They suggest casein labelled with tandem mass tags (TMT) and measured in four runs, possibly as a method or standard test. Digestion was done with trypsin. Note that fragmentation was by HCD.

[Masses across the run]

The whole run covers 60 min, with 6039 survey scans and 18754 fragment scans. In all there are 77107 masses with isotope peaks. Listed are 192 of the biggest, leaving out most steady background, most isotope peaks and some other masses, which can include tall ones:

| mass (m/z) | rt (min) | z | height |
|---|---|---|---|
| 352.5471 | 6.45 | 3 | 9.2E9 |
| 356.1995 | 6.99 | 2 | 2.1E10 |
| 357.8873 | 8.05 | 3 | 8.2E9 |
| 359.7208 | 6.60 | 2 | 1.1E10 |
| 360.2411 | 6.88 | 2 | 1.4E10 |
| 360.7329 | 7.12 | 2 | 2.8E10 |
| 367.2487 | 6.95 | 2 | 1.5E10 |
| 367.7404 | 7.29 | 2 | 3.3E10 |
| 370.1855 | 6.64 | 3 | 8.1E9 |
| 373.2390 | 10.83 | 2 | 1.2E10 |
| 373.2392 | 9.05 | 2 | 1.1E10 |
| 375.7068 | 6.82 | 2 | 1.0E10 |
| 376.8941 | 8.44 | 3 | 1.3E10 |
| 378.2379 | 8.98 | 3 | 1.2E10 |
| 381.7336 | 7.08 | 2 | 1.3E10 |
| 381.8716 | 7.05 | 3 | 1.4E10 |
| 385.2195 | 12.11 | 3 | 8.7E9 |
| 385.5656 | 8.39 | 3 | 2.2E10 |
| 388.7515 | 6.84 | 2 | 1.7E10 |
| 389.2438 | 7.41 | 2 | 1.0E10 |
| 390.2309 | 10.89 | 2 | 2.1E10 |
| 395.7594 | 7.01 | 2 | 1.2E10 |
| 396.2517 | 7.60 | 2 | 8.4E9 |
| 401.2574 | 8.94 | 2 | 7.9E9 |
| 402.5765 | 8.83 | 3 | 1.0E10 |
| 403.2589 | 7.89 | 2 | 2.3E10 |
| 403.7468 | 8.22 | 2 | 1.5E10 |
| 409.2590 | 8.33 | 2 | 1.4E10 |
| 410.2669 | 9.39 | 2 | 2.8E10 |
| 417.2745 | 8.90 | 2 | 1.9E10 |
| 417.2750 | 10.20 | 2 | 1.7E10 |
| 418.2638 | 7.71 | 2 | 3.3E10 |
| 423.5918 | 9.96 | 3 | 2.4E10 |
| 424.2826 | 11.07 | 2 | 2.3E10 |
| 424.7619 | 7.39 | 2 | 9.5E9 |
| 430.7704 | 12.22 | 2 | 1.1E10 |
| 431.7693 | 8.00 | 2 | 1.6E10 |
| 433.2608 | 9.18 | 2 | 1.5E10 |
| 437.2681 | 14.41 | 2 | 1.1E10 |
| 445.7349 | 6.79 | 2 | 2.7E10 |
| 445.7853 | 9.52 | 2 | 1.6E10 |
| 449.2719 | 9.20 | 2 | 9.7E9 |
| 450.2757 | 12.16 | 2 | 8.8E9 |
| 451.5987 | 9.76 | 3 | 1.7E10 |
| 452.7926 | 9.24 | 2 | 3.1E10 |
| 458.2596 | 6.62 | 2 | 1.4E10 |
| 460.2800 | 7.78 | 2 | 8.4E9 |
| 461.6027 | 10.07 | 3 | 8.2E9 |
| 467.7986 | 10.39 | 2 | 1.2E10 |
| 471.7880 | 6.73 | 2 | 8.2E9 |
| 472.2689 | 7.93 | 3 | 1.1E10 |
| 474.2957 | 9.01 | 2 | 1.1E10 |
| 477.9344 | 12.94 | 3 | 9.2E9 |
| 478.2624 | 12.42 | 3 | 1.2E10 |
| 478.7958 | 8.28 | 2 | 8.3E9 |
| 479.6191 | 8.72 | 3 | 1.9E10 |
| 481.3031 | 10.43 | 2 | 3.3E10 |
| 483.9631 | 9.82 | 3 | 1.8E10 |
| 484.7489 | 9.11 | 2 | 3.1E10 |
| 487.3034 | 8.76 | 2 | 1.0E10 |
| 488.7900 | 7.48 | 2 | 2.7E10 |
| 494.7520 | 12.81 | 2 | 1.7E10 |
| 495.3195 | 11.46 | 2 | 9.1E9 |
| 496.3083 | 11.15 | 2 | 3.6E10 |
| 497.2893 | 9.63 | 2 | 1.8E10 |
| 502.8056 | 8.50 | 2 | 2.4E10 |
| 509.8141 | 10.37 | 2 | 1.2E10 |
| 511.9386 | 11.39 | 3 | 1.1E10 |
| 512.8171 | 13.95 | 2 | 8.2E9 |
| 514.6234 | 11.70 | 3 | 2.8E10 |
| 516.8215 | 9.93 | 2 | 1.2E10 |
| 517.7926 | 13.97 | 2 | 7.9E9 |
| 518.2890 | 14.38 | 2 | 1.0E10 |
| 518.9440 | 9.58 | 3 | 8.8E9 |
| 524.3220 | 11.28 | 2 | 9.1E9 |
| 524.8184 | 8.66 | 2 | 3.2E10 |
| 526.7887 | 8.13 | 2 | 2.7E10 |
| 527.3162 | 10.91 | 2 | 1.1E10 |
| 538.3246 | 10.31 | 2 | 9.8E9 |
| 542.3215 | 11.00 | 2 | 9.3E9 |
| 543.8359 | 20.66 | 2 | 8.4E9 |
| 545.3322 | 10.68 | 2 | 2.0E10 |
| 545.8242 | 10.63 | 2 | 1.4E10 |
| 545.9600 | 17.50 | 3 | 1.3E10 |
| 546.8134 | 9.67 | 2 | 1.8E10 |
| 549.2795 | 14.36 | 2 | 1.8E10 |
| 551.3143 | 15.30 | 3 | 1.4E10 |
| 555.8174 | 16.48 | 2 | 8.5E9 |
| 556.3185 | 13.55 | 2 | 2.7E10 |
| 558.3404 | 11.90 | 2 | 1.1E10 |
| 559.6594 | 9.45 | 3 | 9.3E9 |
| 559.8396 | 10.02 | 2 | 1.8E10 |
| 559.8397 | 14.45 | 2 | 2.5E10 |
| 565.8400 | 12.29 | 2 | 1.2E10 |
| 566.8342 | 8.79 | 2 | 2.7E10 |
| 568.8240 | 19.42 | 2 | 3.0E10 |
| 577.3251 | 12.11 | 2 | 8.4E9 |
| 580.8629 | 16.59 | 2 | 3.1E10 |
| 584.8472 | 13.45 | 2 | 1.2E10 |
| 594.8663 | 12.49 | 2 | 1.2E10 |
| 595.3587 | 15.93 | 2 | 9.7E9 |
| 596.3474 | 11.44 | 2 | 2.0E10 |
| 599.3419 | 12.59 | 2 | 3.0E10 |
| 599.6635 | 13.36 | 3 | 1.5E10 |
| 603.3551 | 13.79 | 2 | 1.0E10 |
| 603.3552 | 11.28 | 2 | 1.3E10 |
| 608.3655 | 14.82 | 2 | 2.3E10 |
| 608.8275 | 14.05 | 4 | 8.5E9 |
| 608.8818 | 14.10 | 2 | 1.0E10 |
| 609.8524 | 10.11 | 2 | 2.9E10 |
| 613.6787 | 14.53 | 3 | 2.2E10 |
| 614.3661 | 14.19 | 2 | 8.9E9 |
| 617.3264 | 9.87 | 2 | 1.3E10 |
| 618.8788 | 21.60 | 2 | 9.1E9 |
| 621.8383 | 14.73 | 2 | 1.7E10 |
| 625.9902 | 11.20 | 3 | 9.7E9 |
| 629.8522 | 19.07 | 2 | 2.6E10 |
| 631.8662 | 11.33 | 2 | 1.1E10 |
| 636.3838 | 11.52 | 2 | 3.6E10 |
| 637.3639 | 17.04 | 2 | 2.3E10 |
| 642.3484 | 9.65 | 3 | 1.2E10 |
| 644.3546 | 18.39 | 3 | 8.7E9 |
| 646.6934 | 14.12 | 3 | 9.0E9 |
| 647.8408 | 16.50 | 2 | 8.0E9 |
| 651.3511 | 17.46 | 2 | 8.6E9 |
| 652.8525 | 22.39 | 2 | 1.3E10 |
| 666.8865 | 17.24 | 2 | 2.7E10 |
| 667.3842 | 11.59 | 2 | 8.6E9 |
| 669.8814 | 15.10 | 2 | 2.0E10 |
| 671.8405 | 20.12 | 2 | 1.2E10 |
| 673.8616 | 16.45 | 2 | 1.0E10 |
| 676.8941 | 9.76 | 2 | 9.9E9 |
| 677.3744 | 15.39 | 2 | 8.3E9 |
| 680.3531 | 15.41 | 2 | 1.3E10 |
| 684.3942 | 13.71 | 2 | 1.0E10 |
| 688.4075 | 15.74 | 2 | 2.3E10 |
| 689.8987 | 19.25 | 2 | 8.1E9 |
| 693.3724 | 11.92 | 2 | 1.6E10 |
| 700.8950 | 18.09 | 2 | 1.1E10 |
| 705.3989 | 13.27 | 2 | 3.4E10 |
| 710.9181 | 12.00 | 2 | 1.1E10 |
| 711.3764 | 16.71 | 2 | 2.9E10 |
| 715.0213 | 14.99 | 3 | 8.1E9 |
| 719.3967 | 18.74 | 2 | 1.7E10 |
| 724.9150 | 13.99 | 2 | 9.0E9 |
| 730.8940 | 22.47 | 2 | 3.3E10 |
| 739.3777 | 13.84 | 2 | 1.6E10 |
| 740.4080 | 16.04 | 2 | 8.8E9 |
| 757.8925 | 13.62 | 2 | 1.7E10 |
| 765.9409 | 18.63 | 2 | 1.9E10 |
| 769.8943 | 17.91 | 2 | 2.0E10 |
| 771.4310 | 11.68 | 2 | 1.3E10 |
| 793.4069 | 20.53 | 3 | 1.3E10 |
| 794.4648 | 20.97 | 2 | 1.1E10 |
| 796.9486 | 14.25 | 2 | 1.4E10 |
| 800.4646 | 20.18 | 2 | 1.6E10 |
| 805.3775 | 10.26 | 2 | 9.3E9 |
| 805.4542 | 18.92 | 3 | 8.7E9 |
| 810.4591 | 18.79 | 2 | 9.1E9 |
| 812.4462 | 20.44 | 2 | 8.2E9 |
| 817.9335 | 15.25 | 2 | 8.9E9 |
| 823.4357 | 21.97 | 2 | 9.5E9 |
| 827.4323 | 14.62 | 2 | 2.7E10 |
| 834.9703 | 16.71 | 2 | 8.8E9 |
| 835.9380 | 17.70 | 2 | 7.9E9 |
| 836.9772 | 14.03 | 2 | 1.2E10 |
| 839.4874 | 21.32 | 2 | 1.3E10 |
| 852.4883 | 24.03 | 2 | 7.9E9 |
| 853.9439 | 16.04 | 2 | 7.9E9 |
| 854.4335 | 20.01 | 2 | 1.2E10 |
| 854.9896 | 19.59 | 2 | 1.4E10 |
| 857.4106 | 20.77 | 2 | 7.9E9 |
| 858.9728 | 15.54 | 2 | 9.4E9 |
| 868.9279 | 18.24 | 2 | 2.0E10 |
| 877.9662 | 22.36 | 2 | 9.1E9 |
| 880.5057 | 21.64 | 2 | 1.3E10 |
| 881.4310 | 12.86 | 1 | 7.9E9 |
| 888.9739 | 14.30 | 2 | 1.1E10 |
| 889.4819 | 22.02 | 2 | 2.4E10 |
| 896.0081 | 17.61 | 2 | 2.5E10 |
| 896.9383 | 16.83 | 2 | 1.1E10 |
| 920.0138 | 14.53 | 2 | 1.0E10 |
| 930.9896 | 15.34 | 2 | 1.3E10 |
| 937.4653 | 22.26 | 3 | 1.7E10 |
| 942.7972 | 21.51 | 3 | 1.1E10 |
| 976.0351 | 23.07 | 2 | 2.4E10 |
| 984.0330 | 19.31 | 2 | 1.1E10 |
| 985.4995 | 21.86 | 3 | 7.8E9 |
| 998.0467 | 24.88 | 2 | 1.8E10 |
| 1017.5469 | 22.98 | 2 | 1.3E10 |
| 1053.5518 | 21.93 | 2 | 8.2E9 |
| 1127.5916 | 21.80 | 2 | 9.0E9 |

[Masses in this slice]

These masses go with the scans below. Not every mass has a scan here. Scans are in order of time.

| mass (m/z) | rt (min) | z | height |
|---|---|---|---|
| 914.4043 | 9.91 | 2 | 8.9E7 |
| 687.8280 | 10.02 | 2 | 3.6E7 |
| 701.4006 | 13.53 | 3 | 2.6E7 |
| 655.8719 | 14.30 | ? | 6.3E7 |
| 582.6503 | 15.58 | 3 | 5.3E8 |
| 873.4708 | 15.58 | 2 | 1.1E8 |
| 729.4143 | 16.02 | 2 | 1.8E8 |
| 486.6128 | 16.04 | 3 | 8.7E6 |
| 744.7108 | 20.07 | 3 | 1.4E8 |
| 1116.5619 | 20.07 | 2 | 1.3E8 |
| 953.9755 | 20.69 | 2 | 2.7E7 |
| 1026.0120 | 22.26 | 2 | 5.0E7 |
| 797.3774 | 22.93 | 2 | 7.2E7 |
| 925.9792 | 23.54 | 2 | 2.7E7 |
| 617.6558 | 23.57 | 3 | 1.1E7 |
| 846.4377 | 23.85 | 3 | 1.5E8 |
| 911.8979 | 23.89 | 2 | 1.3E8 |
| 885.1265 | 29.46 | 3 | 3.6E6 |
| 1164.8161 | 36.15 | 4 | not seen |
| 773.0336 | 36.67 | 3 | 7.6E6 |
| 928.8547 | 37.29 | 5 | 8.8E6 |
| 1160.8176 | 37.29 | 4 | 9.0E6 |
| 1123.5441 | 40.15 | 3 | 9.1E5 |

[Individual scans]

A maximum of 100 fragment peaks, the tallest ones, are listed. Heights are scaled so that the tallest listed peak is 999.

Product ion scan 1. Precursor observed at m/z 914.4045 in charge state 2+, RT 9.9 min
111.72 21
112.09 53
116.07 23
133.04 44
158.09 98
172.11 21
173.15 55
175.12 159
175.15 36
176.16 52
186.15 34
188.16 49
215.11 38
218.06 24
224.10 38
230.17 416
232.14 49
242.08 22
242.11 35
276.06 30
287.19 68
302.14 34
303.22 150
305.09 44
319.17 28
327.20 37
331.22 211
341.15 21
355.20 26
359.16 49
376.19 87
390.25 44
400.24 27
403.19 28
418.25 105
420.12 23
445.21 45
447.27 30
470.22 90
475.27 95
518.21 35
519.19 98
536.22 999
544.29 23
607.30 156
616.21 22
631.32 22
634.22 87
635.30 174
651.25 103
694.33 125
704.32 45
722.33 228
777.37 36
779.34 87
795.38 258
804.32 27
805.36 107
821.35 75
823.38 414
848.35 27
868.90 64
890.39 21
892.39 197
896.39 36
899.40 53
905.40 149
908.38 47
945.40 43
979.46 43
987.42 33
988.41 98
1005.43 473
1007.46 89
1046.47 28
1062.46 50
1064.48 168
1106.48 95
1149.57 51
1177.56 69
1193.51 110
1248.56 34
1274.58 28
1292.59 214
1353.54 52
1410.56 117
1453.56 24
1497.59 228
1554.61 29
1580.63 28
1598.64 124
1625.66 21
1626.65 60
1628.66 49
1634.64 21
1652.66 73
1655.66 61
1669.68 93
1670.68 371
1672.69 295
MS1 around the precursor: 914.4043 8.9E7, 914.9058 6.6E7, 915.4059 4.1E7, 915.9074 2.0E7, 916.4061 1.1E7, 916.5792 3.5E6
Ion assignments: 112.09 immonium R-NH3; 133.04 immonium C(cam); 158.09 y1-NH3; 175.12 y1; 215.11 y2-NH3; 218.06 int GC[+57.0215]; 224.10 int PSG-H2O; 230.17 cleaved tag; 232.14 y2; 242.11 int PSG; 276.06 int DC[+57.0215]; 302.14 y3-NH3; 303.22 a1; 305.09 int SGC[+57.0215]; 319.17 y3; 331.22 b1; 355.20 int PSGI; 359.16 y4-NH3; 376.19 y4; 390.25 a2; 400.24 b2-H2O; 418.25 b2; 420.12 int DC[+57.0215]GS; 447.27 a3; 470.22 int PSGID; 475.27 b3; 518.21 y5-H2O; 519.19 y5-NH3; 536.22 y5; 607.30 a4; 634.22 y6-NH3; 635.30 b4; 651.25 y6; 694.33 a5; 704.32 b5-H2O; 722.33 b5; 795.38 a6; 804.32 y8-NH3; 805.36 b6-H2O; 821.35 y8; 823.38 b6; 905.40 p-H2O²⁺; 908.38 y9; 979.46 a8; 987.42 y10-H2O; 988.41 y10-NH3; 1005.43 y10; 1007.46 b8; 1046.47 b9-H2O; 1064.48 b9; 1106.48 y11; 1149.57 a10; 1177.56 b10; 1193.51 y12; 1274.58 b11-H2O; 1292.59 b11; 1353.54 y13; 1410.56 y14; 1497.59 y15
Candidate peptides:
1) [+229.1629]-TSGC[+57.0215]STPSGIDC[+57.0215]GSGR (prob. 99%)

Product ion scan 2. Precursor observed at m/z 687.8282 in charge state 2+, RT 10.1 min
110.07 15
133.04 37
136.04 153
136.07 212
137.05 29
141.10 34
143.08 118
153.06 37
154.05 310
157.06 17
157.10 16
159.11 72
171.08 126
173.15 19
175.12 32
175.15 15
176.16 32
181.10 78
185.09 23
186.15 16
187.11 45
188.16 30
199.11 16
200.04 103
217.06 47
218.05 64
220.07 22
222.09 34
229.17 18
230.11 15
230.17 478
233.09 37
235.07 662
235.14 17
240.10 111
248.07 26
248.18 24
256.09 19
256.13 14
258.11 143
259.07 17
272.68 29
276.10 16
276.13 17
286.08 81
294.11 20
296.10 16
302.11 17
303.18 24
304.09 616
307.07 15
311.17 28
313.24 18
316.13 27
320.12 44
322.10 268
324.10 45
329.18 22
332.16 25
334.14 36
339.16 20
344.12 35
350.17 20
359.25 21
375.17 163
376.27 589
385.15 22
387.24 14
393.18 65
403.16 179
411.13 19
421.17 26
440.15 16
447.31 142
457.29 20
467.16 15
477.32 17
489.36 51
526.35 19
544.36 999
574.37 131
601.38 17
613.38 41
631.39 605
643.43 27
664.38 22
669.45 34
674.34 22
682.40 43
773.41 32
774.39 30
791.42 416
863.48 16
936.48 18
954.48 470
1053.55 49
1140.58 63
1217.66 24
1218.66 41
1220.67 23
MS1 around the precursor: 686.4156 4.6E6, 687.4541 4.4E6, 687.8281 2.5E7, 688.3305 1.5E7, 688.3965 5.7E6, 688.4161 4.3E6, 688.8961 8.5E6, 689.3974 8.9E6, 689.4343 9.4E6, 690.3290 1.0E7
Ion assignments: 133.04 immonium C(cam); 136.07 immonium Y; 157.10 int SP-CO; 159.11 int SV-CO; 171.08 b2-CH4SO; 185.09 int SP; 187.11 int SV; 217.06 b2-H2O; 220.07 int C[+57.0215]S-CO; 230.17 cleaved tag; 235.07 b2; 248.07 int C[+57.0215]S; 256.13 int SPA; 258.11 b3-CH4SO; 294.11 a3; 296.10 int YC[+57.0215]-CO; 304.09 b3-H2O; 316.13 int M[+15.9949]SV-H2O; 322.10 b3; 324.10 int YC[+57.0215]; 332.16 int SVY-H2O; 334.14 int M[+15.9949]SV; 350.17 int SVY; 359.25 y1-NH3; 376.27 y1; 393.18 a4; 403.16 b4-H2O; 411.13 int YC[+57.0215]S; 421.17 b4; 447.31 y2; 526.35 y3-H2O; 544.36 y3; 613.38 y4-H2O; 631.39 y4; 773.41 y5-H2O; 774.39 y5-NH3; 791.42 y5; 936.48 y6-H2O; 954.48 y6; 1053.55 y7; 1140.58 y8
Candidate peptides:
1) SM[+15.9949]SVYC[+57.0215]SPAK[+229.1629] (prob. 99%)

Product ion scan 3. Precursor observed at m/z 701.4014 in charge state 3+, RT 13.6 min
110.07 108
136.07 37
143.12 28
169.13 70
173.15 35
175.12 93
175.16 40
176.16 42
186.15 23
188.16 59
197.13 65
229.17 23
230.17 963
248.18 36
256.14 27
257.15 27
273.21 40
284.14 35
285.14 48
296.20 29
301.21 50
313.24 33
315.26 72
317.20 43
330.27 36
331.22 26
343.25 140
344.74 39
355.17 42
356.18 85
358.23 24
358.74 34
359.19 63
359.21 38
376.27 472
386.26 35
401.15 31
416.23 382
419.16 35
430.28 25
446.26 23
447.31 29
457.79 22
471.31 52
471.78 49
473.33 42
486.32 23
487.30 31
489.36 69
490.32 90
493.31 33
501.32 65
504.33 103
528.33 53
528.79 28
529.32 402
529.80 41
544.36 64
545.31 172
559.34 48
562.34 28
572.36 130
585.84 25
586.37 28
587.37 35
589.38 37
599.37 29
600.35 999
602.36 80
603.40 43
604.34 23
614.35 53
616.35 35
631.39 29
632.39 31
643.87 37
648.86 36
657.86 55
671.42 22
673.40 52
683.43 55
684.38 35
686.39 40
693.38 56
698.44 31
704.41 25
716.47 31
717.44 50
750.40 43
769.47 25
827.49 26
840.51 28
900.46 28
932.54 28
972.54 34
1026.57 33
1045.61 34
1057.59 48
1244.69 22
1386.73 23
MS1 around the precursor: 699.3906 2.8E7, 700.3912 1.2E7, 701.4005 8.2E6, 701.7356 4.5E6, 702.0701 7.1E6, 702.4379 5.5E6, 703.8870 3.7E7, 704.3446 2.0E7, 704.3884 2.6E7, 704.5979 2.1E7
Ion assignments: 230.17 cleaved tag; 331.22 a1; 358.74 b2²⁺; 359.21 b1; 376.27 y1; 471.78 b4²⁺; 486.32 y2-H2O; 487.30 y2-NH3; 504.33 y2; 585.84 b6²⁺; 586.37 y3-NH3; 603.40 y3; 614.35 b7²⁺; 648.86 b8-H2O²⁺; 657.86 b8²⁺; 684.38 b9-H2O²⁺; 693.38 b9²⁺; 716.47 b2; 717.44 y4; 750.40 b10²⁺; 932.54 y7; 1045.61 y8; 1057.59 b5; 1386.73 y11
Candidate peptides:
1) [+229.1629]-EK[+229.1629]PEDLGSANVQK[+229.1629] (prob. 99%)

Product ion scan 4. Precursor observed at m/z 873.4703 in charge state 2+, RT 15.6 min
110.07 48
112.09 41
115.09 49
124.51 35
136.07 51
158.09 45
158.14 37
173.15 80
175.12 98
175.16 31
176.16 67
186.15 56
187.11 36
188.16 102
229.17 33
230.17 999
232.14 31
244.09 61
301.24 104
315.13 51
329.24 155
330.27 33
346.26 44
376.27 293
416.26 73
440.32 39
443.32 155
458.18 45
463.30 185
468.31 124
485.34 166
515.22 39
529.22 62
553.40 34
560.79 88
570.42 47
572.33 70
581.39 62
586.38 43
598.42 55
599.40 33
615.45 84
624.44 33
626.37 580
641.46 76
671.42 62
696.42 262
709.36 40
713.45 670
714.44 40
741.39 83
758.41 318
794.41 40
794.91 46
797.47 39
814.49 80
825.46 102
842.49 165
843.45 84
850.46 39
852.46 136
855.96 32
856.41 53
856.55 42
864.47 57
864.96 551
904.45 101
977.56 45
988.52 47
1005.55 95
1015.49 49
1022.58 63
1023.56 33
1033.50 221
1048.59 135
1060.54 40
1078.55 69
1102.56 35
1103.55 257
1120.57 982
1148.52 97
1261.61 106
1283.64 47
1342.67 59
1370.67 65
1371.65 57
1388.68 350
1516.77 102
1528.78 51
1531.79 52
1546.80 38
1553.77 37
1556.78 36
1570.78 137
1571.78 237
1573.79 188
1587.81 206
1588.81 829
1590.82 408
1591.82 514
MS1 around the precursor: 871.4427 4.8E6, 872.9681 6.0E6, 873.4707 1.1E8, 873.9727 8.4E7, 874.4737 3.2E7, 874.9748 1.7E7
Ion assignments: 112.09 immonium R-NH3; 136.07 immonium Y; 230.17 cleaved tag; 301.24 a1; 329.24 b1; 376.27 y1; 463.30 y2; 468.31 b2-NH3; 485.34 b2; 560.79 b7²⁺; 570.42 a3; 581.39 b3-NH3; 598.42 b3; 626.37 y3; 696.42 b4-NH3; 709.36 y9²⁺; 713.45 b4; 741.39 y4; 814.49 a5; 825.46 b5-NH3; 842.49 b5; 864.47 p-H2O²⁺; 864.96 p-NH3²⁺; 904.45 y5; 977.56 a6; 988.52 b6-NH3; 1005.55 b6; 1015.49 y6-H2O; 1033.50 y6; 1102.56 b7-H2O; 1103.55 b7-NH3; 1120.57 b7; 1148.52 y7; 1261.61 y8; 1283.64 b8; 1342.67 a9; 1370.67 b9
Candidate peptides:
1) [+229.1629]-VRIDEYDYSK[+229.1629] (prob. 99%)

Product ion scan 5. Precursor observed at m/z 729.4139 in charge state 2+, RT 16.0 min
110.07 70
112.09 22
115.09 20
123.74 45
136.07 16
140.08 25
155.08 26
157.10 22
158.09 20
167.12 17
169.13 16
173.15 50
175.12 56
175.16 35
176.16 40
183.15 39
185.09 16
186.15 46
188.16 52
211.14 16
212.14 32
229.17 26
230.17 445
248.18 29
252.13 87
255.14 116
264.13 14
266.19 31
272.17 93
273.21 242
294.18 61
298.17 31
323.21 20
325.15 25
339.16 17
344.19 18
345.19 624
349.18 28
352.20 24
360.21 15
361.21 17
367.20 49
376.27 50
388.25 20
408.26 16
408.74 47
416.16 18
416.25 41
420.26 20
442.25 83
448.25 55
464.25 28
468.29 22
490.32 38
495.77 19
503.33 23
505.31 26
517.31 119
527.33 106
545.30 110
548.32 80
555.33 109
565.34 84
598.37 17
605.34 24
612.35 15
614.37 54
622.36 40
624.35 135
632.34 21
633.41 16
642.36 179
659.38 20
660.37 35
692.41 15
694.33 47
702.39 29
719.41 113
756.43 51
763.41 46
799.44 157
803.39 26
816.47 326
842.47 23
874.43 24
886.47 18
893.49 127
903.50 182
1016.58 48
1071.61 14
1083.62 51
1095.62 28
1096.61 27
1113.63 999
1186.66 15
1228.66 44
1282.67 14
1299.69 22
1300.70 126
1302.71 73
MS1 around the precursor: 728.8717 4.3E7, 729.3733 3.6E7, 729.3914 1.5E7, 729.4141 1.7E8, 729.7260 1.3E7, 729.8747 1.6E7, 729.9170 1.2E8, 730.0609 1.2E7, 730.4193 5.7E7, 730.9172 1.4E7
Ion assignments: 112.09 immonium R-NH3; 155.08 int PG; 157.10 int SP-CO; 158.09 y1-NH3; 175.12 y1; 183.15 int PI-CO; 185.09 int SP; 211.14 int PI; 230.17 cleaved tag; 252.13 int PPG; 255.14 y2-NH3; 272.17 y2; 294.18 int PPV; 298.17 int PIS; 339.16 int SPPG; 345.19 b1; 349.18 int PPGP; 360.21 y7²⁺; 408.74 y8²⁺; 442.25 b2; 448.25 int PGPPV; 468.29 y4; 527.33 a3; 545.30 int PPGPPV; 548.32 y5-NH3; 555.33 b3; 565.34 y5; 605.34 y6-NH3; 614.37 a4; 622.36 y6; 624.35 b4-H2O; 642.36 b4; 702.39 y7-NH3; 719.41 y7; 799.44 y8-NH3; 816.47 y8; 886.47 y9-NH3; 893.49 b7; 903.50 y9; 1016.58 y10; 1095.62 y11-H2O; 1096.61 y11-NH3; 1113.63 y11; 1186.66 b10
Candidate peptides:
1) [+229.1629]-DPISPPGPPVPR (prob. 99%)

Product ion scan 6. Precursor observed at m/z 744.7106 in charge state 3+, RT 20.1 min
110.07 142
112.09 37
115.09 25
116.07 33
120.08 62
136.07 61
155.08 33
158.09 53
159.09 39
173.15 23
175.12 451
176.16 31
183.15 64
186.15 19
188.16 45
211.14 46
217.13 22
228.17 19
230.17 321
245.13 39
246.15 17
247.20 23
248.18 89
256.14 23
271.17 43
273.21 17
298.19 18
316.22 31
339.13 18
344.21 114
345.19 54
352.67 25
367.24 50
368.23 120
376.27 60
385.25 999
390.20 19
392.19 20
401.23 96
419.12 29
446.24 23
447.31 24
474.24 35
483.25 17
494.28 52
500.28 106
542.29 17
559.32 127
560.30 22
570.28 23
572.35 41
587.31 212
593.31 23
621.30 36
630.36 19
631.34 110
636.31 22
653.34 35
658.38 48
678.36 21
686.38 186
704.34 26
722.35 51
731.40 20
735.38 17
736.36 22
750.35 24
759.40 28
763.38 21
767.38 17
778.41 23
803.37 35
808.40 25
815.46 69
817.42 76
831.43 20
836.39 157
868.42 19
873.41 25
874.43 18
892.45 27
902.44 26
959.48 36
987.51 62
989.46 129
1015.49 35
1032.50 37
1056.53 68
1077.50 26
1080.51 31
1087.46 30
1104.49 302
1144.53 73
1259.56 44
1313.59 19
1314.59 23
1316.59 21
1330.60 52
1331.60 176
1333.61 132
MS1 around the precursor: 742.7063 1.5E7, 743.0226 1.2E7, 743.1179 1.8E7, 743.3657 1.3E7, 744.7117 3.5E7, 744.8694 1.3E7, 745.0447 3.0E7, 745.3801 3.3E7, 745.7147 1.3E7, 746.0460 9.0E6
Ion assignments: 112.09 immonium R-NH3; 158.09 y1-NH3; 175.12 y1; 230.17 cleaved tag; 390.20 b1; 542.29 b3-H2O; 560.30 b3; 572.35 y5; 631.34 b4; 815.46 b6; 831.43 y8; 959.48 y10; 1056.53 y11
Candidate peptides:
1) [+229.1629]-C[+57.0215]IGAIAMTEPGAGSDLQGVR (prob. 90%)

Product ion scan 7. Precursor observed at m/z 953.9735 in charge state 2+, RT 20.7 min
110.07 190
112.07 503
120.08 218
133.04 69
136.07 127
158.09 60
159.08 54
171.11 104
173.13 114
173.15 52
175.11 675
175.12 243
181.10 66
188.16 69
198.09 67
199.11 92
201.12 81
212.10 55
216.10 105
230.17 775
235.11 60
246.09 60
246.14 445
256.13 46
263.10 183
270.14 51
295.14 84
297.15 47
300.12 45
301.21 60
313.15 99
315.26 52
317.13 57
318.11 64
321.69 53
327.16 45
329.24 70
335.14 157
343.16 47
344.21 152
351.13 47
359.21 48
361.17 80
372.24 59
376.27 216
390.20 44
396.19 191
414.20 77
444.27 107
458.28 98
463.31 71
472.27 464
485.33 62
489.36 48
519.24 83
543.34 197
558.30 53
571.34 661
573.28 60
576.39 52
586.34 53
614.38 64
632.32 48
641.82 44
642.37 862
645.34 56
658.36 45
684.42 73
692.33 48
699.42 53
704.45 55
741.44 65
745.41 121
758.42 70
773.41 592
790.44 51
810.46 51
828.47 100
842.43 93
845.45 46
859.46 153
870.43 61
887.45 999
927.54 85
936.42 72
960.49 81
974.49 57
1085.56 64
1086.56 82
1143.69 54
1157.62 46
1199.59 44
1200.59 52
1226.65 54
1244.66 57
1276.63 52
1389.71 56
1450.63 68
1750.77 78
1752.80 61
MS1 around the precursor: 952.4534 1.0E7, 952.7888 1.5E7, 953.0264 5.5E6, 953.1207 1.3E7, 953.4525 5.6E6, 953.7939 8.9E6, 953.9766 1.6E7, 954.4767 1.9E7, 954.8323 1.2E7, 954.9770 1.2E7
Ion assignments: 133.04 immonium C(cam); 158.09 y1-NH3; 175.12 y1; 230.17 cleaved tag; 390.20 b1; 519.24 b2; 632.32 b3; 745.41 b4; 960.49 y9
Candidate peptides:
1) [+229.1629]-C[+57.0215]ELLSDGSLAIC[+57.0215]SPR (prob. 90%)

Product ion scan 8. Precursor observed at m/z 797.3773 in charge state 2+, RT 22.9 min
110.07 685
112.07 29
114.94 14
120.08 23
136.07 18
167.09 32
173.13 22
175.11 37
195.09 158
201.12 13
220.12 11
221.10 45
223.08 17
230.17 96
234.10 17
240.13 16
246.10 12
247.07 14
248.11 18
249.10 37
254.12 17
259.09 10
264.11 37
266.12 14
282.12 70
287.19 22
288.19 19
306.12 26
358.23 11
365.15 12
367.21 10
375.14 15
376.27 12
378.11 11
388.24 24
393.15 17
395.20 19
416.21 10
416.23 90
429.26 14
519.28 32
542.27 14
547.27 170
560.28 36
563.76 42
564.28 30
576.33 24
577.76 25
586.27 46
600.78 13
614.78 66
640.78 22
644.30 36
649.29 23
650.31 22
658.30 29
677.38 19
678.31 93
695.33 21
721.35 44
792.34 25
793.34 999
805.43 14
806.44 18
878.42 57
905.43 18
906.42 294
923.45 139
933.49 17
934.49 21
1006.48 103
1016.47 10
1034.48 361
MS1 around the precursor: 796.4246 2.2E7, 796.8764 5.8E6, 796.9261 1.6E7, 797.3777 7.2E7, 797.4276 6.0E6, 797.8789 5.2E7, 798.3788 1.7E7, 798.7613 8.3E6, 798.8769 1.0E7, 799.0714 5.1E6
Ion assignments: 110.07 immonium H; 120.08 immonium F; 167.09 int HG-CO; 173.13 int SL-CO; 195.09 int HG; 201.12 int SL; 230.17 cleaved tag; 247.07 int MD; 264.11 int HGS-H2O; 266.12 int QH; 282.12 int HGS; 287.19 b1; 378.11 int MMD; 388.24 a2; 395.20 int HGSL; 416.23 b2; 519.28 a3; 542.27 y5-H2O; 547.27 b3; 560.28 y5; 577.76 b8-NH3²⁺; 586.27 b8²⁺; 614.78 b9²⁺; 649.29 b10-H2O²⁺; 650.31 a4; 658.30 b10²⁺; 678.31 b4; 793.34 b5; 878.42 a6; 906.42 b6; 1006.48 a7; 1016.47 b7-H2O; 1034.48 b7
Candidate peptides:
1) [+229.1629]-GEMMDLQHGSLF (prob. 99%)

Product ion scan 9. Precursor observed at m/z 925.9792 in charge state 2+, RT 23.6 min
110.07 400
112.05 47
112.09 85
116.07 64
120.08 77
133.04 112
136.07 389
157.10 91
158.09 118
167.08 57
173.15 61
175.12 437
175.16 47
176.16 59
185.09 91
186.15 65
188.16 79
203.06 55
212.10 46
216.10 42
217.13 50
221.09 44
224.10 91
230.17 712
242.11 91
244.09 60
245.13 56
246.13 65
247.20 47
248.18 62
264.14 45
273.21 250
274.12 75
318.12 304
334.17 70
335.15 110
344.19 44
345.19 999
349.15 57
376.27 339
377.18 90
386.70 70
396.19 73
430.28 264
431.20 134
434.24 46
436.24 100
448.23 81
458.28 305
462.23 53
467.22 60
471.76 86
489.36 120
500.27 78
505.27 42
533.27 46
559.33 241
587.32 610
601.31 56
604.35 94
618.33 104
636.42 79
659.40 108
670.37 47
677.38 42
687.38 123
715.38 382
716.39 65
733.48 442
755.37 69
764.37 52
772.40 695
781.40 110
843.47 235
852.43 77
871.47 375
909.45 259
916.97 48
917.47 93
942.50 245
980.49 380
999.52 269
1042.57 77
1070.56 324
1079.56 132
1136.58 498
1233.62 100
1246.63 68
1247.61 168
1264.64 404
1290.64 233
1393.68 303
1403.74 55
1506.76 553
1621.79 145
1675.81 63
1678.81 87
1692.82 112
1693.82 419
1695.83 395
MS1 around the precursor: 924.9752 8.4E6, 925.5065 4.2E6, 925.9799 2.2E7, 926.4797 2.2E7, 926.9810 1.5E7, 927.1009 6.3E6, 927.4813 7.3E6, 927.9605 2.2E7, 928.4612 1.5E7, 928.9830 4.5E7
Ion assignments: 112.09 immonium R-NH3; 133.04 immonium C(cam); 136.07 immonium Y; 157.10 int GV; 158.09 y1-NH3; 175.12 y1; 221.09 int YG; 230.17 cleaved tag; 246.13 int LC[+57.0215]-CO; 274.12 int LC[+57.0215]; 318.12 y2-NH3; 334.17 int YGL; 335.15 y2; 345.19 b1; 349.15 int GAYG; 430.28 a2; 431.20 y3-NH3; 448.23 y3; 458.28 b2; 559.33 a3; 587.32 b3; 601.31 y5-NH3; 618.33 y5; 687.38 a4; 715.38 b4; 755.37 b5-NH3; 764.37 y6-NH3; 772.40 b5; 781.40 y6; 843.47 a6; 852.43 y7; 871.47 b6; 909.45 y8; 916.97 p-H2O²⁺; 917.47 p-NH3²⁺; 942.50 b7; 980.49 y9; 999.52 b8; 1042.57 a9; 1070.56 b9; 1079.56 y10; 1136.58 y11; 1233.62 b10; 1247.61 y12-NH3; 1264.64 y12; 1290.64 b11; 1393.68 y13; 1506.76 y14
Candidate peptides:
1) [+229.1629]-DLEQGVAGAYGLLC[+57.0215]R (prob. 99%)

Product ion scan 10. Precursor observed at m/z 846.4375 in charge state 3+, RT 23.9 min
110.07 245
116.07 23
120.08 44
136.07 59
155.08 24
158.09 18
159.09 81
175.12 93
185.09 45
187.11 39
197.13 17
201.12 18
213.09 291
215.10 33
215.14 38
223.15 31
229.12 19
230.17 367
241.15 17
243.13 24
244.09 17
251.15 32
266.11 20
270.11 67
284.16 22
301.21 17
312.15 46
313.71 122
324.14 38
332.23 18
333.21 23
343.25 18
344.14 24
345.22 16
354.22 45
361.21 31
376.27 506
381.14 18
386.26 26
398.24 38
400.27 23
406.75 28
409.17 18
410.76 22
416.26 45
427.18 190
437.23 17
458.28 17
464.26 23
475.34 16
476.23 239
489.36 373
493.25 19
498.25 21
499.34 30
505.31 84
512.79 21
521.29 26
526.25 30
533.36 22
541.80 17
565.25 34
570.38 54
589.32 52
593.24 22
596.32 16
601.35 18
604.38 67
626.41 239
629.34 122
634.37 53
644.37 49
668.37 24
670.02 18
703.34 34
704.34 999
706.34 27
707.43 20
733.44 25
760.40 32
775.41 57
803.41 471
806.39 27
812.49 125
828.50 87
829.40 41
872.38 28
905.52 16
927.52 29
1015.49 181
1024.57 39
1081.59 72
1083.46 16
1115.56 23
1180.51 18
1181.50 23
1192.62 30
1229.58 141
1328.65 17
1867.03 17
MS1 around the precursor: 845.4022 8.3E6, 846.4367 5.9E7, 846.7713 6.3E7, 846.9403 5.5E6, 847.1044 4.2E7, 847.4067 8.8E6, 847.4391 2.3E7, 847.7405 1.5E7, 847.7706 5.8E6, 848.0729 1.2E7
Ion assignments: 110.07 immonium H; 155.08 int GP; 159.09 immonium W; 185.09 int PD-CO; 187.11 int DV-CO; 197.13 int VP; 201.12 int DI-CO; 213.09 int PD; 215.10 int DV; 223.15 int HL-CO; 229.12 int DI; 230.17 cleaved tag; 251.15 int HL; 270.11 int GPD; 312.15 int DVP; 313.71 y3²⁺; 324.14 int WH; 333.21 a1; 344.14 int DID; 361.21 b1; 376.27 y1; 398.24 y4-NH3²⁺; 406.75 y4²⁺; 427.18 int DVPD; 437.23 int WHL; 464.26 y5²⁺; 476.23 b2; 489.36 y2; 512.79 y6²⁺; 526.25 int PDVDV; 589.32 b3; 596.32 y8-H2O²⁺; 626.41 y3; 704.34 b4; 775.41 a5; 803.41 b5; 812.49 y4; 927.52 y5; 1015.49 b7; 1024.57 y6; 1081.59 y7; 1192.62 y8-NH3; 1229.58 b9; 1328.65 b10
Candidate peptides:
1) [+229.1629]-MDIDVPDVDVQGPDWHLK[+229.1629] (prob. 99%)

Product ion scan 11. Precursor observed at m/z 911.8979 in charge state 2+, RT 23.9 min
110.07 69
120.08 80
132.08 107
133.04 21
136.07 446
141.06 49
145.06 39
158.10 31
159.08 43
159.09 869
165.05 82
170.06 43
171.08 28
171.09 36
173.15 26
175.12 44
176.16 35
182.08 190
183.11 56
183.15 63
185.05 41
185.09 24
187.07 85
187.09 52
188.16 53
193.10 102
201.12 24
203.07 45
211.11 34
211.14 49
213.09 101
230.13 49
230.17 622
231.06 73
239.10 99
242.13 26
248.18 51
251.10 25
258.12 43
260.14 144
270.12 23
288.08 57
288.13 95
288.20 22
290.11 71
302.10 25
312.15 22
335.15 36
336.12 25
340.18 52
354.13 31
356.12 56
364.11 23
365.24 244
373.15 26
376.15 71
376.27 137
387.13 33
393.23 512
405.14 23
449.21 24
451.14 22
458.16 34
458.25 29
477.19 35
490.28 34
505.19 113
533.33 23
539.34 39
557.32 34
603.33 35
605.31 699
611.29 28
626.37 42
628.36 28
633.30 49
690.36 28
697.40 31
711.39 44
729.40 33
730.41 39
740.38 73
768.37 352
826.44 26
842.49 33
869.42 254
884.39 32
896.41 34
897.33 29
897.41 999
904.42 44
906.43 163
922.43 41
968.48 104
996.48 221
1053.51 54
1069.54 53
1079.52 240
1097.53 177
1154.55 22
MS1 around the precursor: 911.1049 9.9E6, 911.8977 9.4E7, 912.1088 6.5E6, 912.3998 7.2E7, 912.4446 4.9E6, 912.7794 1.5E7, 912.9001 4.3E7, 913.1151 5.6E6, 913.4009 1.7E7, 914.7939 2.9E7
Ion assignments: 136.07 immonium Y; 159.08 int AD-CO; 159.09 immonium W; 182.08 y1; 183.11 int VT-H2O; 185.09 int PD-CO; 187.07 int AD; 201.12 int VT; 203.07 int DD-CO; 213.09 int PD; 230.13 int WA-CO; 230.17 cleaved tag; 231.06 int DD; 239.10 y2; 258.12 int WA; 260.14 int TW-CO; 270.12 int TW-H2O; 288.08 int DDG; 288.13 int TW; 302.10 int ADD; 336.12 y3-H2O; 354.13 y3; 365.24 a1; 373.15 int WAD; 376.15 int PDY; 393.23 b1; 451.14 y4-H2O; 490.28 b2; 505.19 int PDYE; 605.31 b3; 740.38 a4; 768.37 b4; 869.42 a5; 897.41 b5; 968.48 a6; 996.48 b6; 1069.54 a7; 1079.52 b7-H2O; 1097.53 b7
Candidate peptides:
1) [+229.1629]-YPDYEVTWADDGY (prob. 99%)
Looks chimeric with: [+229.1629]-NNVATLVFTQVDSNDSGEYIC[+57.0215]R, 3+, precursor 911.11. Ions: 175.12 y1; 335.15 y2; 458.25 b2; 557.32 b3; 611.29 y4; 628.36 b4; 729.40 b5; 842.49 b6; 884.39 y7

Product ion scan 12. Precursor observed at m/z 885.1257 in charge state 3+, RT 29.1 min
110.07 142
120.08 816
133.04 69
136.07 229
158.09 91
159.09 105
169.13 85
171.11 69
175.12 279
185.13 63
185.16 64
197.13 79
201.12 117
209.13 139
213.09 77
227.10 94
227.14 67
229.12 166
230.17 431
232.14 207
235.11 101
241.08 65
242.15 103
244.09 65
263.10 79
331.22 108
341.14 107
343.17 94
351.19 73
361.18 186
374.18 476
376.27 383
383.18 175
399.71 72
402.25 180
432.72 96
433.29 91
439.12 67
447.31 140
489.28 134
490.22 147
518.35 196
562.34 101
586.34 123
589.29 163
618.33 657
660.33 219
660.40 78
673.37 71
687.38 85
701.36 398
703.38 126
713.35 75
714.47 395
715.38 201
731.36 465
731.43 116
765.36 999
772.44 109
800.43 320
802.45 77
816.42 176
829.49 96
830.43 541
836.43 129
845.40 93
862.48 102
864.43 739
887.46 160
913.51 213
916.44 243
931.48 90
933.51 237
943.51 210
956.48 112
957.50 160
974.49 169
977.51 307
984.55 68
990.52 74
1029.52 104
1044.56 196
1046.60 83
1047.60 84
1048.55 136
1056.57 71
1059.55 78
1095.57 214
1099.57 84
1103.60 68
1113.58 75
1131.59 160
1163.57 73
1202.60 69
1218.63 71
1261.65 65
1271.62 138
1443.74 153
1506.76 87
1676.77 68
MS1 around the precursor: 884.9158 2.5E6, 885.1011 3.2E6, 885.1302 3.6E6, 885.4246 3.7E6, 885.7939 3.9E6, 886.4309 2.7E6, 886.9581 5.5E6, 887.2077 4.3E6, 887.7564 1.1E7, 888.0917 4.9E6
Ion assignments: 133.04 immonium C(cam); 136.07 immonium Y; 230.17 cleaved tag; 376.27 y1; 447.31 y2; 518.35 y3; 586.34 b3; 687.38 b4; 714.47 y5; 816.42 b5; 829.49 y6; 887.46 b6; 956.48 b7-H2O; 974.49 b7; 1202.60 b9; 1271.62 b10-H2O
Candidate peptides:
1) [+229.1629]-DLQTEASLDSVLC[+57.0215]YDPVAAK[+229.1629] (prob. 90%)
Looks chimeric with: [+229.1629]-ELQDIEVPESYSGELEC[+57.0215]IISPENIEGK[+229.1629], 4+, precursor 884.69. Ions: 433.29 y2; 562.34 y3; 715.38 b4; 957.50 b6; 1056.57 b7

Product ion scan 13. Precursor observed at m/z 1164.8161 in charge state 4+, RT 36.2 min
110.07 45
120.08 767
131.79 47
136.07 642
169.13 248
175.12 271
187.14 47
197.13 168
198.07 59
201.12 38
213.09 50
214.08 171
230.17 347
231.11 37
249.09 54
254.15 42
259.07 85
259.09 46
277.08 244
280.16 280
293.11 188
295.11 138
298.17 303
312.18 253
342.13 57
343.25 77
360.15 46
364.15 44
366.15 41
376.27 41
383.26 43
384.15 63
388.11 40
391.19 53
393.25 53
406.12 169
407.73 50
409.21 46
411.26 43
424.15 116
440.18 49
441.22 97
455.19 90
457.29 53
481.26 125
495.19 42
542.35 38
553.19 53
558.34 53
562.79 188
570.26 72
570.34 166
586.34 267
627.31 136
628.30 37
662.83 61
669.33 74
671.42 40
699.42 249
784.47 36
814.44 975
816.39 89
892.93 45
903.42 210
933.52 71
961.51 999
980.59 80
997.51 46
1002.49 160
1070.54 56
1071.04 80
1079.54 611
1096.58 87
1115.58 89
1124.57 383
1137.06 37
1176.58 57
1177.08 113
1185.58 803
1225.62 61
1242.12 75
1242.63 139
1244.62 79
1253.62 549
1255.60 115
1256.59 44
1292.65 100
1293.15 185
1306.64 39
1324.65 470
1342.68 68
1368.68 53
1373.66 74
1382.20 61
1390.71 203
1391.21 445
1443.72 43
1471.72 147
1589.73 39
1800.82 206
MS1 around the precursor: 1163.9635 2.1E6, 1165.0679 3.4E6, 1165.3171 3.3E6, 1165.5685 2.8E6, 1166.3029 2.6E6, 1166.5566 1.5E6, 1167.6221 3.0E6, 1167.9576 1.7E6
Ion assignments: 110.07 immonium H; 120.08 immonium F; 136.07 immonium Y; 169.13 int PV-CO; 175.12 y1; 197.13 int PV; 201.12 int VT; 213.09 int PD; 230.17 cleaved tag; 249.09 int M[+15.9949]E-CO; 259.07 int M[+15.9949]E-H2O; 259.09 int EE; 277.08 int M[+15.9949]E; 280.16 int PVT-H2O; 293.11 int YE; 295.11 int FM[+15.9949]; 298.17 int PVT; 312.18 y2; 343.25 b1; 364.15 int YEA; 366.15 int AFM[+15.9949]; 388.11 int M[+15.9949]EE-H2O; 406.12 int M[+15.9949]EE; 411.26 int PVTI; 424.15 int FM[+15.9949]E; 440.18 int FYE; 441.22 y3; 457.29 b2; 495.19 int EAFM[+15.9949]; 553.19 int FM[+15.9949]EE; 558.34 a3; 570.26 y4; 570.34 int PDK[+229.1629]; 586.34 b3; 669.33 y5; 671.42 a4; 699.42 b4; 814.44 b5; 816.39 y6; 903.42 y7; 933.52 a6; 961.51 b6; 1002.49 y8; 1070.54 y16-H2O²⁺; 1071.04 y16-NH3²⁺; 1079.54 y16²⁺; 1096.58 a7; 1115.58 y9; 1124.57 b7; 1137.06 y17²⁺; 1176.58 y18-H2O²⁺; 1177.08 y18-NH3²⁺; 1185.58 y18²⁺; 1225.62 a8; 1242.12 y19²⁺; 1242.63 y19²⁺ isotope; 1244.62 y10; 1253.62 b8; 1292.65 y20²⁺; 1293.15 y20²⁺ isotope; 1306.64 b9-H2O; 1324.65 b9; 1373.66 y11; 1382.20 y22-NH3²⁺; 1390.71 y22²⁺; 1391.21 y22²⁺ isotope; 1443.72 a10; 1471.72 b10; 1589.73 y13; 1800.82 y15
Candidate peptides:
1) [+229.1629]-LNEIDFYEAFM[+15.9949]EEPVTIPDK[+229.1629]PNSEEEIVSFVEEHR (prob. 99%)

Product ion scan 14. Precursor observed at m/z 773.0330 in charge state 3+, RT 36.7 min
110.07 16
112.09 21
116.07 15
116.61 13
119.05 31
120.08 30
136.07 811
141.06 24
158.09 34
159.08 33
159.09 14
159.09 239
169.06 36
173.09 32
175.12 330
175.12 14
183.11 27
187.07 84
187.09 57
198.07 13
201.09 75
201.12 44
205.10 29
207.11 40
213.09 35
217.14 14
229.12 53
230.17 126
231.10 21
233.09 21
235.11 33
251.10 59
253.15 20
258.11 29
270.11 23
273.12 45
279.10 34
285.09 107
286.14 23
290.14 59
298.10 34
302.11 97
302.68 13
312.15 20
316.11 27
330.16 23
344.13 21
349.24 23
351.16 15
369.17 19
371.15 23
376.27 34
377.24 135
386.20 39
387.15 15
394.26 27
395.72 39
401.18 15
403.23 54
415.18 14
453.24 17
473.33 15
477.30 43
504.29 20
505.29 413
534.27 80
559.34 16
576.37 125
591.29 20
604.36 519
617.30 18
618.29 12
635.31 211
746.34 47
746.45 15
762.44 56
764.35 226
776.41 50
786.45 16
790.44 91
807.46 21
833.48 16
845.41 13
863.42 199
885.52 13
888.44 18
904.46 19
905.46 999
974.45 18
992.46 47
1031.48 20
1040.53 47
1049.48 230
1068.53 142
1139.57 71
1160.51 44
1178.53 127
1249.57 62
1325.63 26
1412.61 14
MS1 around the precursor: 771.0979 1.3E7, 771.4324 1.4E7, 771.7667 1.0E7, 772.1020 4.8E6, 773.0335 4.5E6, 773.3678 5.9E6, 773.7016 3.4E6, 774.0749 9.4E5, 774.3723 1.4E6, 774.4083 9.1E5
Ion assignments: 112.09 immonium R-NH3; 120.08 immonium F; 136.07 immonium Y; 158.09 y1-NH3; 159.08 int EG-CO; 159.09 immonium W; 169.06 int EG-H2O; 173.09 int AE-CO; 175.12 y1; 187.07 int EG; 201.09 int AE; 201.12 int EV-CO; 205.10 int TM-CO; 207.11 int YA-CO; 213.09 int ET-H2O; 229.12 int EV; 230.17 cleaved tag; 231.10 int ET; 233.09 int TM; 235.11 int YA; 251.10 int DY-CO; 258.11 int AEG; 273.12 y2-NH3; 279.10 int DY; 286.14 int GEV; 290.14 y2; 298.10 int EGE-H2O; 302.11 int WD; 312.15 int VET-H2O; 316.11 int EGE; 330.16 int VET; 349.24 a1; 377.24 b1; 386.20 y3-NH3; 387.15 int AEGE; 401.18 int VWD; 403.23 y3; 415.18 int EGEV; 477.30 a2; 505.29 b2; 534.27 y4; 576.37 a3; 604.36 b3; 617.30 y5-H2O; 618.29 y5-NH3; 635.31 y5; 746.34 y6-H2O; 762.44 a4; 764.35 y6; 790.44 b4; 845.41 y7-H2O; 863.42 y7; 888.44 b5-NH3; 905.46 b5; 974.45 y8-H2O; 992.46 y8; 1031.48 y9-H2O; 1040.53 a6; 1049.48 y9; 1068.53 b6; 1139.57 b7; 1160.51 y10-H2O; 1178.53 y10; 1249.57 y11; 1325.63 b9; 1412.61 y12
Candidate peptides:
1) [+229.1629]-FQVWDYAEGEVETMLDR (prob. 99%)

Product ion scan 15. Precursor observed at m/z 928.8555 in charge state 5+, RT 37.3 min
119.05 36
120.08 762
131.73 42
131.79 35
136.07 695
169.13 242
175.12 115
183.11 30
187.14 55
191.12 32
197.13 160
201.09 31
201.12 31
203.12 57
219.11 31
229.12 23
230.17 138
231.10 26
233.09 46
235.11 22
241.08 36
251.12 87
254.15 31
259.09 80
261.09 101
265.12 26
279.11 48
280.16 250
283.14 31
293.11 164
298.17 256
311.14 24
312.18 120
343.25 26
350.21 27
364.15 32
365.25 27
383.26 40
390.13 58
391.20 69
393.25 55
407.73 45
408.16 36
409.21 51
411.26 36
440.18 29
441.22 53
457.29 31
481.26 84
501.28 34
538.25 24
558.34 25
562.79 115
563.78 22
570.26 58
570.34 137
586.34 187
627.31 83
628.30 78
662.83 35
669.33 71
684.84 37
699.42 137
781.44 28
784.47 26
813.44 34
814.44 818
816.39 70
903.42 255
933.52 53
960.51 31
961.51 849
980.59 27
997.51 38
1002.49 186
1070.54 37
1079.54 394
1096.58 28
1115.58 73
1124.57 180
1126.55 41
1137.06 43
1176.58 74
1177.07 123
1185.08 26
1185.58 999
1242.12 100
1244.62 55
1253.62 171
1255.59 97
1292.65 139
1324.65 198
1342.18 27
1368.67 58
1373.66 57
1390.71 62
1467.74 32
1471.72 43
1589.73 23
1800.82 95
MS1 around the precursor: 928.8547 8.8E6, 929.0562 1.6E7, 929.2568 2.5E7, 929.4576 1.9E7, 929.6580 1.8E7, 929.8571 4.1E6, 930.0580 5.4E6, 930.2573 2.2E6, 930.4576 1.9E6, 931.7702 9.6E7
Relative to scan 13, this peptide measures about 15.99 Da lighter. Shared peaks include scan 13's y13, y15, y16²⁺, y17²⁺, y18²⁺, y19²⁺, y20²⁺ and y22²⁺.
Ion assignments: 120.08 immonium F; 136.07 immonium Y; 169.13 int PV-CO; 175.12 y1; 183.11 int VT-H2O; 191.12 int AF-CO; 197.13 int PV; 201.09 int EA; 201.12 int VT; 219.11 int AF; 229.12 int ID; 230.17 cleaved tag; 231.10 int EE-CO; 233.09 int ME-CO; 235.11 int SF; 241.08 int EE-H2O; 251.12 int FM-CO; 259.09 int EE; 261.09 int ME; 265.12 int YE-CO; 279.11 int FM; 280.16 int PVT-H2O; 283.14 int FY-CO; 293.11 int YE; 298.17 int PVT; 311.14 int FY; 312.18 y2; 343.25 b1; 364.15 int YEA; 390.13 int MEE; 408.16 int FME; 411.26 int PVTI; 440.18 int FYE; 441.22 y3; 457.29 b2; 558.34 a3; 570.26 y4; 570.34 int PDK[+229.1629]; 586.34 b3; 669.33 y5; 699.42 b4; 781.44 int PDK[+229.1629]PN; 814.44 b5; 816.39 y6; 903.42 y7; 933.52 a6; 961.51 b6; 1002.49 y8; 1070.54 y16-H2O²⁺; 1079.54 y16²⁺; 1096.58 a7; 1115.58 y9; 1124.57 b7; 1137.06 y17²⁺; 1176.58 y18-H2O²⁺; 1177.07 y18-NH3²⁺; 1185.58 y18²⁺; 1242.12 y19²⁺; 1244.62 y10; 1253.62 b8; 1292.65 y20²⁺; 1324.65 b9; 1342.18 y21²⁺; 1373.66 y11; 1390.71 y22²⁺; 1471.72 b10; 1589.73 y13; 1800.82 y15
Candidate peptides:
1) [+229.1629]-LNEIDFYEAFMEEPVTIPDK[+229.1629]PNSEEEIVSFVEEHR (prob. 99%)

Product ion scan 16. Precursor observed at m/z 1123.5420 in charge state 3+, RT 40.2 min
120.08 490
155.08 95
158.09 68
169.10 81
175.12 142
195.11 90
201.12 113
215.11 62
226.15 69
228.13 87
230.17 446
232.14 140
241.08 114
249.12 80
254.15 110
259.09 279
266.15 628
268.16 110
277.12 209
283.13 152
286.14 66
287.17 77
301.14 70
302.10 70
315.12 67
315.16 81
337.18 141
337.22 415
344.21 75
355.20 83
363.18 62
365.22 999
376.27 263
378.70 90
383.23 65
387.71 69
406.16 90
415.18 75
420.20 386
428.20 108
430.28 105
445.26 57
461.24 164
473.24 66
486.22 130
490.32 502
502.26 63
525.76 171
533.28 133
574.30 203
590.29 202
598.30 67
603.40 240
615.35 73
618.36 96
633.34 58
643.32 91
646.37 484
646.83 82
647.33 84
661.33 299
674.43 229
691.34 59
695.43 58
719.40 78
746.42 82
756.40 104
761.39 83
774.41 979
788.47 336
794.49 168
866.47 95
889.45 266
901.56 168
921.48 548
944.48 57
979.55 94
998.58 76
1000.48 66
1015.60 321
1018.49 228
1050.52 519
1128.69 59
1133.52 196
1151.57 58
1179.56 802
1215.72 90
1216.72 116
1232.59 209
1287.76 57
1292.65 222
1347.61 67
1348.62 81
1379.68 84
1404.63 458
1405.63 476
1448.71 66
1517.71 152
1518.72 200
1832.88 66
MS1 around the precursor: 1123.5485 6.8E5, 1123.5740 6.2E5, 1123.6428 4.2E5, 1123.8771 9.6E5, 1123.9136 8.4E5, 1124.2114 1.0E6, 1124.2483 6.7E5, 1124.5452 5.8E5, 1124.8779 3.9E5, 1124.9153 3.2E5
Ion assignments: 120.08 immonium F; 158.09 y1-NH3; 175.12 y1; 201.12 int SL; 215.11 y2-NH3; 230.17 cleaved tag; 232.14 y2; 241.08 int EE-H2O; 249.12 int FE-CO; 259.09 int EE; 277.12 int FE; 286.14 int IGD; 302.10 int DEG; 315.16 int GSGL; 344.21 b1; 363.18 y3; 406.16 int FEE; 420.20 y4; 445.26 b2; 533.28 y5; 574.30 b3; 633.34 a4; 643.32 b4-H2O; 646.37 y6; 661.33 b4; 746.42 a5; 756.40 b5-H2O; 761.39 y7; 774.41 b5; 889.45 y9; 921.48 b6; 1000.48 y10-H2O; 1018.49 y10; 1050.52 b7; 1133.52 y11; 1151.57 a8; 1179.56 b8; 1232.59 y12; 1292.65 b9; 1347.61 y13; 1348.62 y13 isotope; 1379.68 b10; 1404.63 y14; 1405.63 y14 isotope; 1448.71 b11-H2O; 1517.71 y15; 1518.72 y15 isotope
Candidate peptides:
1) [+229.1629]-NTESLFEELSSAGSGLIGDVDEGADLLGMGR (prob. 99%)

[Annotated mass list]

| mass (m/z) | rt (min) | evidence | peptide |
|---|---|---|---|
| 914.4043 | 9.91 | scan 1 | [+229.1629]-TSGC[+57.0215]STPSGIDC[+57.0215]GSGR |
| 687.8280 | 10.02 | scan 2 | SM[+15.9949]SVYC[+57.0215]SPAK[+229.1629] |
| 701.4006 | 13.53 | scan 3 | [+229.1629]-EK[+229.1629]PEDLGSANVQK[+229.1629] |
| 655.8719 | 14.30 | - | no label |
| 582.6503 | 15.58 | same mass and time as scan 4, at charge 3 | [+229.1629]-VRIDEYDYSK[+229.1629] |
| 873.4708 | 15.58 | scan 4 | [+229.1629]-VRIDEYDYSK[+229.1629] |
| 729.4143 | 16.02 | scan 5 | [+229.1629]-DPISPPGPPVPR |
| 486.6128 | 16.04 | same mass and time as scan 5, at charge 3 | [+229.1629]-DPISPPGPPVPR |
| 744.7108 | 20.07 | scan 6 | [+229.1629]-C[+57.0215]IGAIAMTEPGAGSDLQGVR |
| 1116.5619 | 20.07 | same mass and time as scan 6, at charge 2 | [+229.1629]-C[+57.0215]IGAIAMTEPGAGSDLQGVR |
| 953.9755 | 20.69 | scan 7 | [+229.1629]-C[+57.0215]ELLSDGSLAIC[+57.0215]SPR |
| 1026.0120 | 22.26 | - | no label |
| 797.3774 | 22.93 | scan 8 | [+229.1629]-GEMMDLQHGSLF |
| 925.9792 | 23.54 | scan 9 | [+229.1629]-DLEQGVAGAYGLLC[+57.0215]R |
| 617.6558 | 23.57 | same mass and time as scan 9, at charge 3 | [+229.1629]-DLEQGVAGAYGLLC[+57.0215]R |
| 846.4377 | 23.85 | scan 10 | [+229.1629]-MDIDVPDVDVQGPDWHLK[+229.1629] |
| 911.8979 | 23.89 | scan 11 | [+229.1629]-YPDYEVTWADDGY |
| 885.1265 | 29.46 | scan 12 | [+229.1629]-DLQTEASLDSVLC[+57.0215]YDPVAAK[+229.1629] |
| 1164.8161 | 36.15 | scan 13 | [+229.1629]-LNEIDFYEAFM[+15.9949]EEPVTIPDK[+229.1629]PNSEEEIVSFVEEHR |
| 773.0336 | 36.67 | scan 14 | [+229.1629]-FQVWDYAEGEVETMLDR |
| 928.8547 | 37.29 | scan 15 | [+229.1629]-LNEIDFYEAFMEEPVTIPDK[+229.1629]PNSEEEIVSFVEEHR |
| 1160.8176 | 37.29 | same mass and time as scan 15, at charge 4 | [+229.1629]-LNEIDFYEAFMEEPVTIPDK[+229.1629]PNSEEEIVSFVEEHR |
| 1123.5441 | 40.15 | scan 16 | [+229.1629]-NTESLFEELSSAGSGLIGDVDEGADLLGMGR |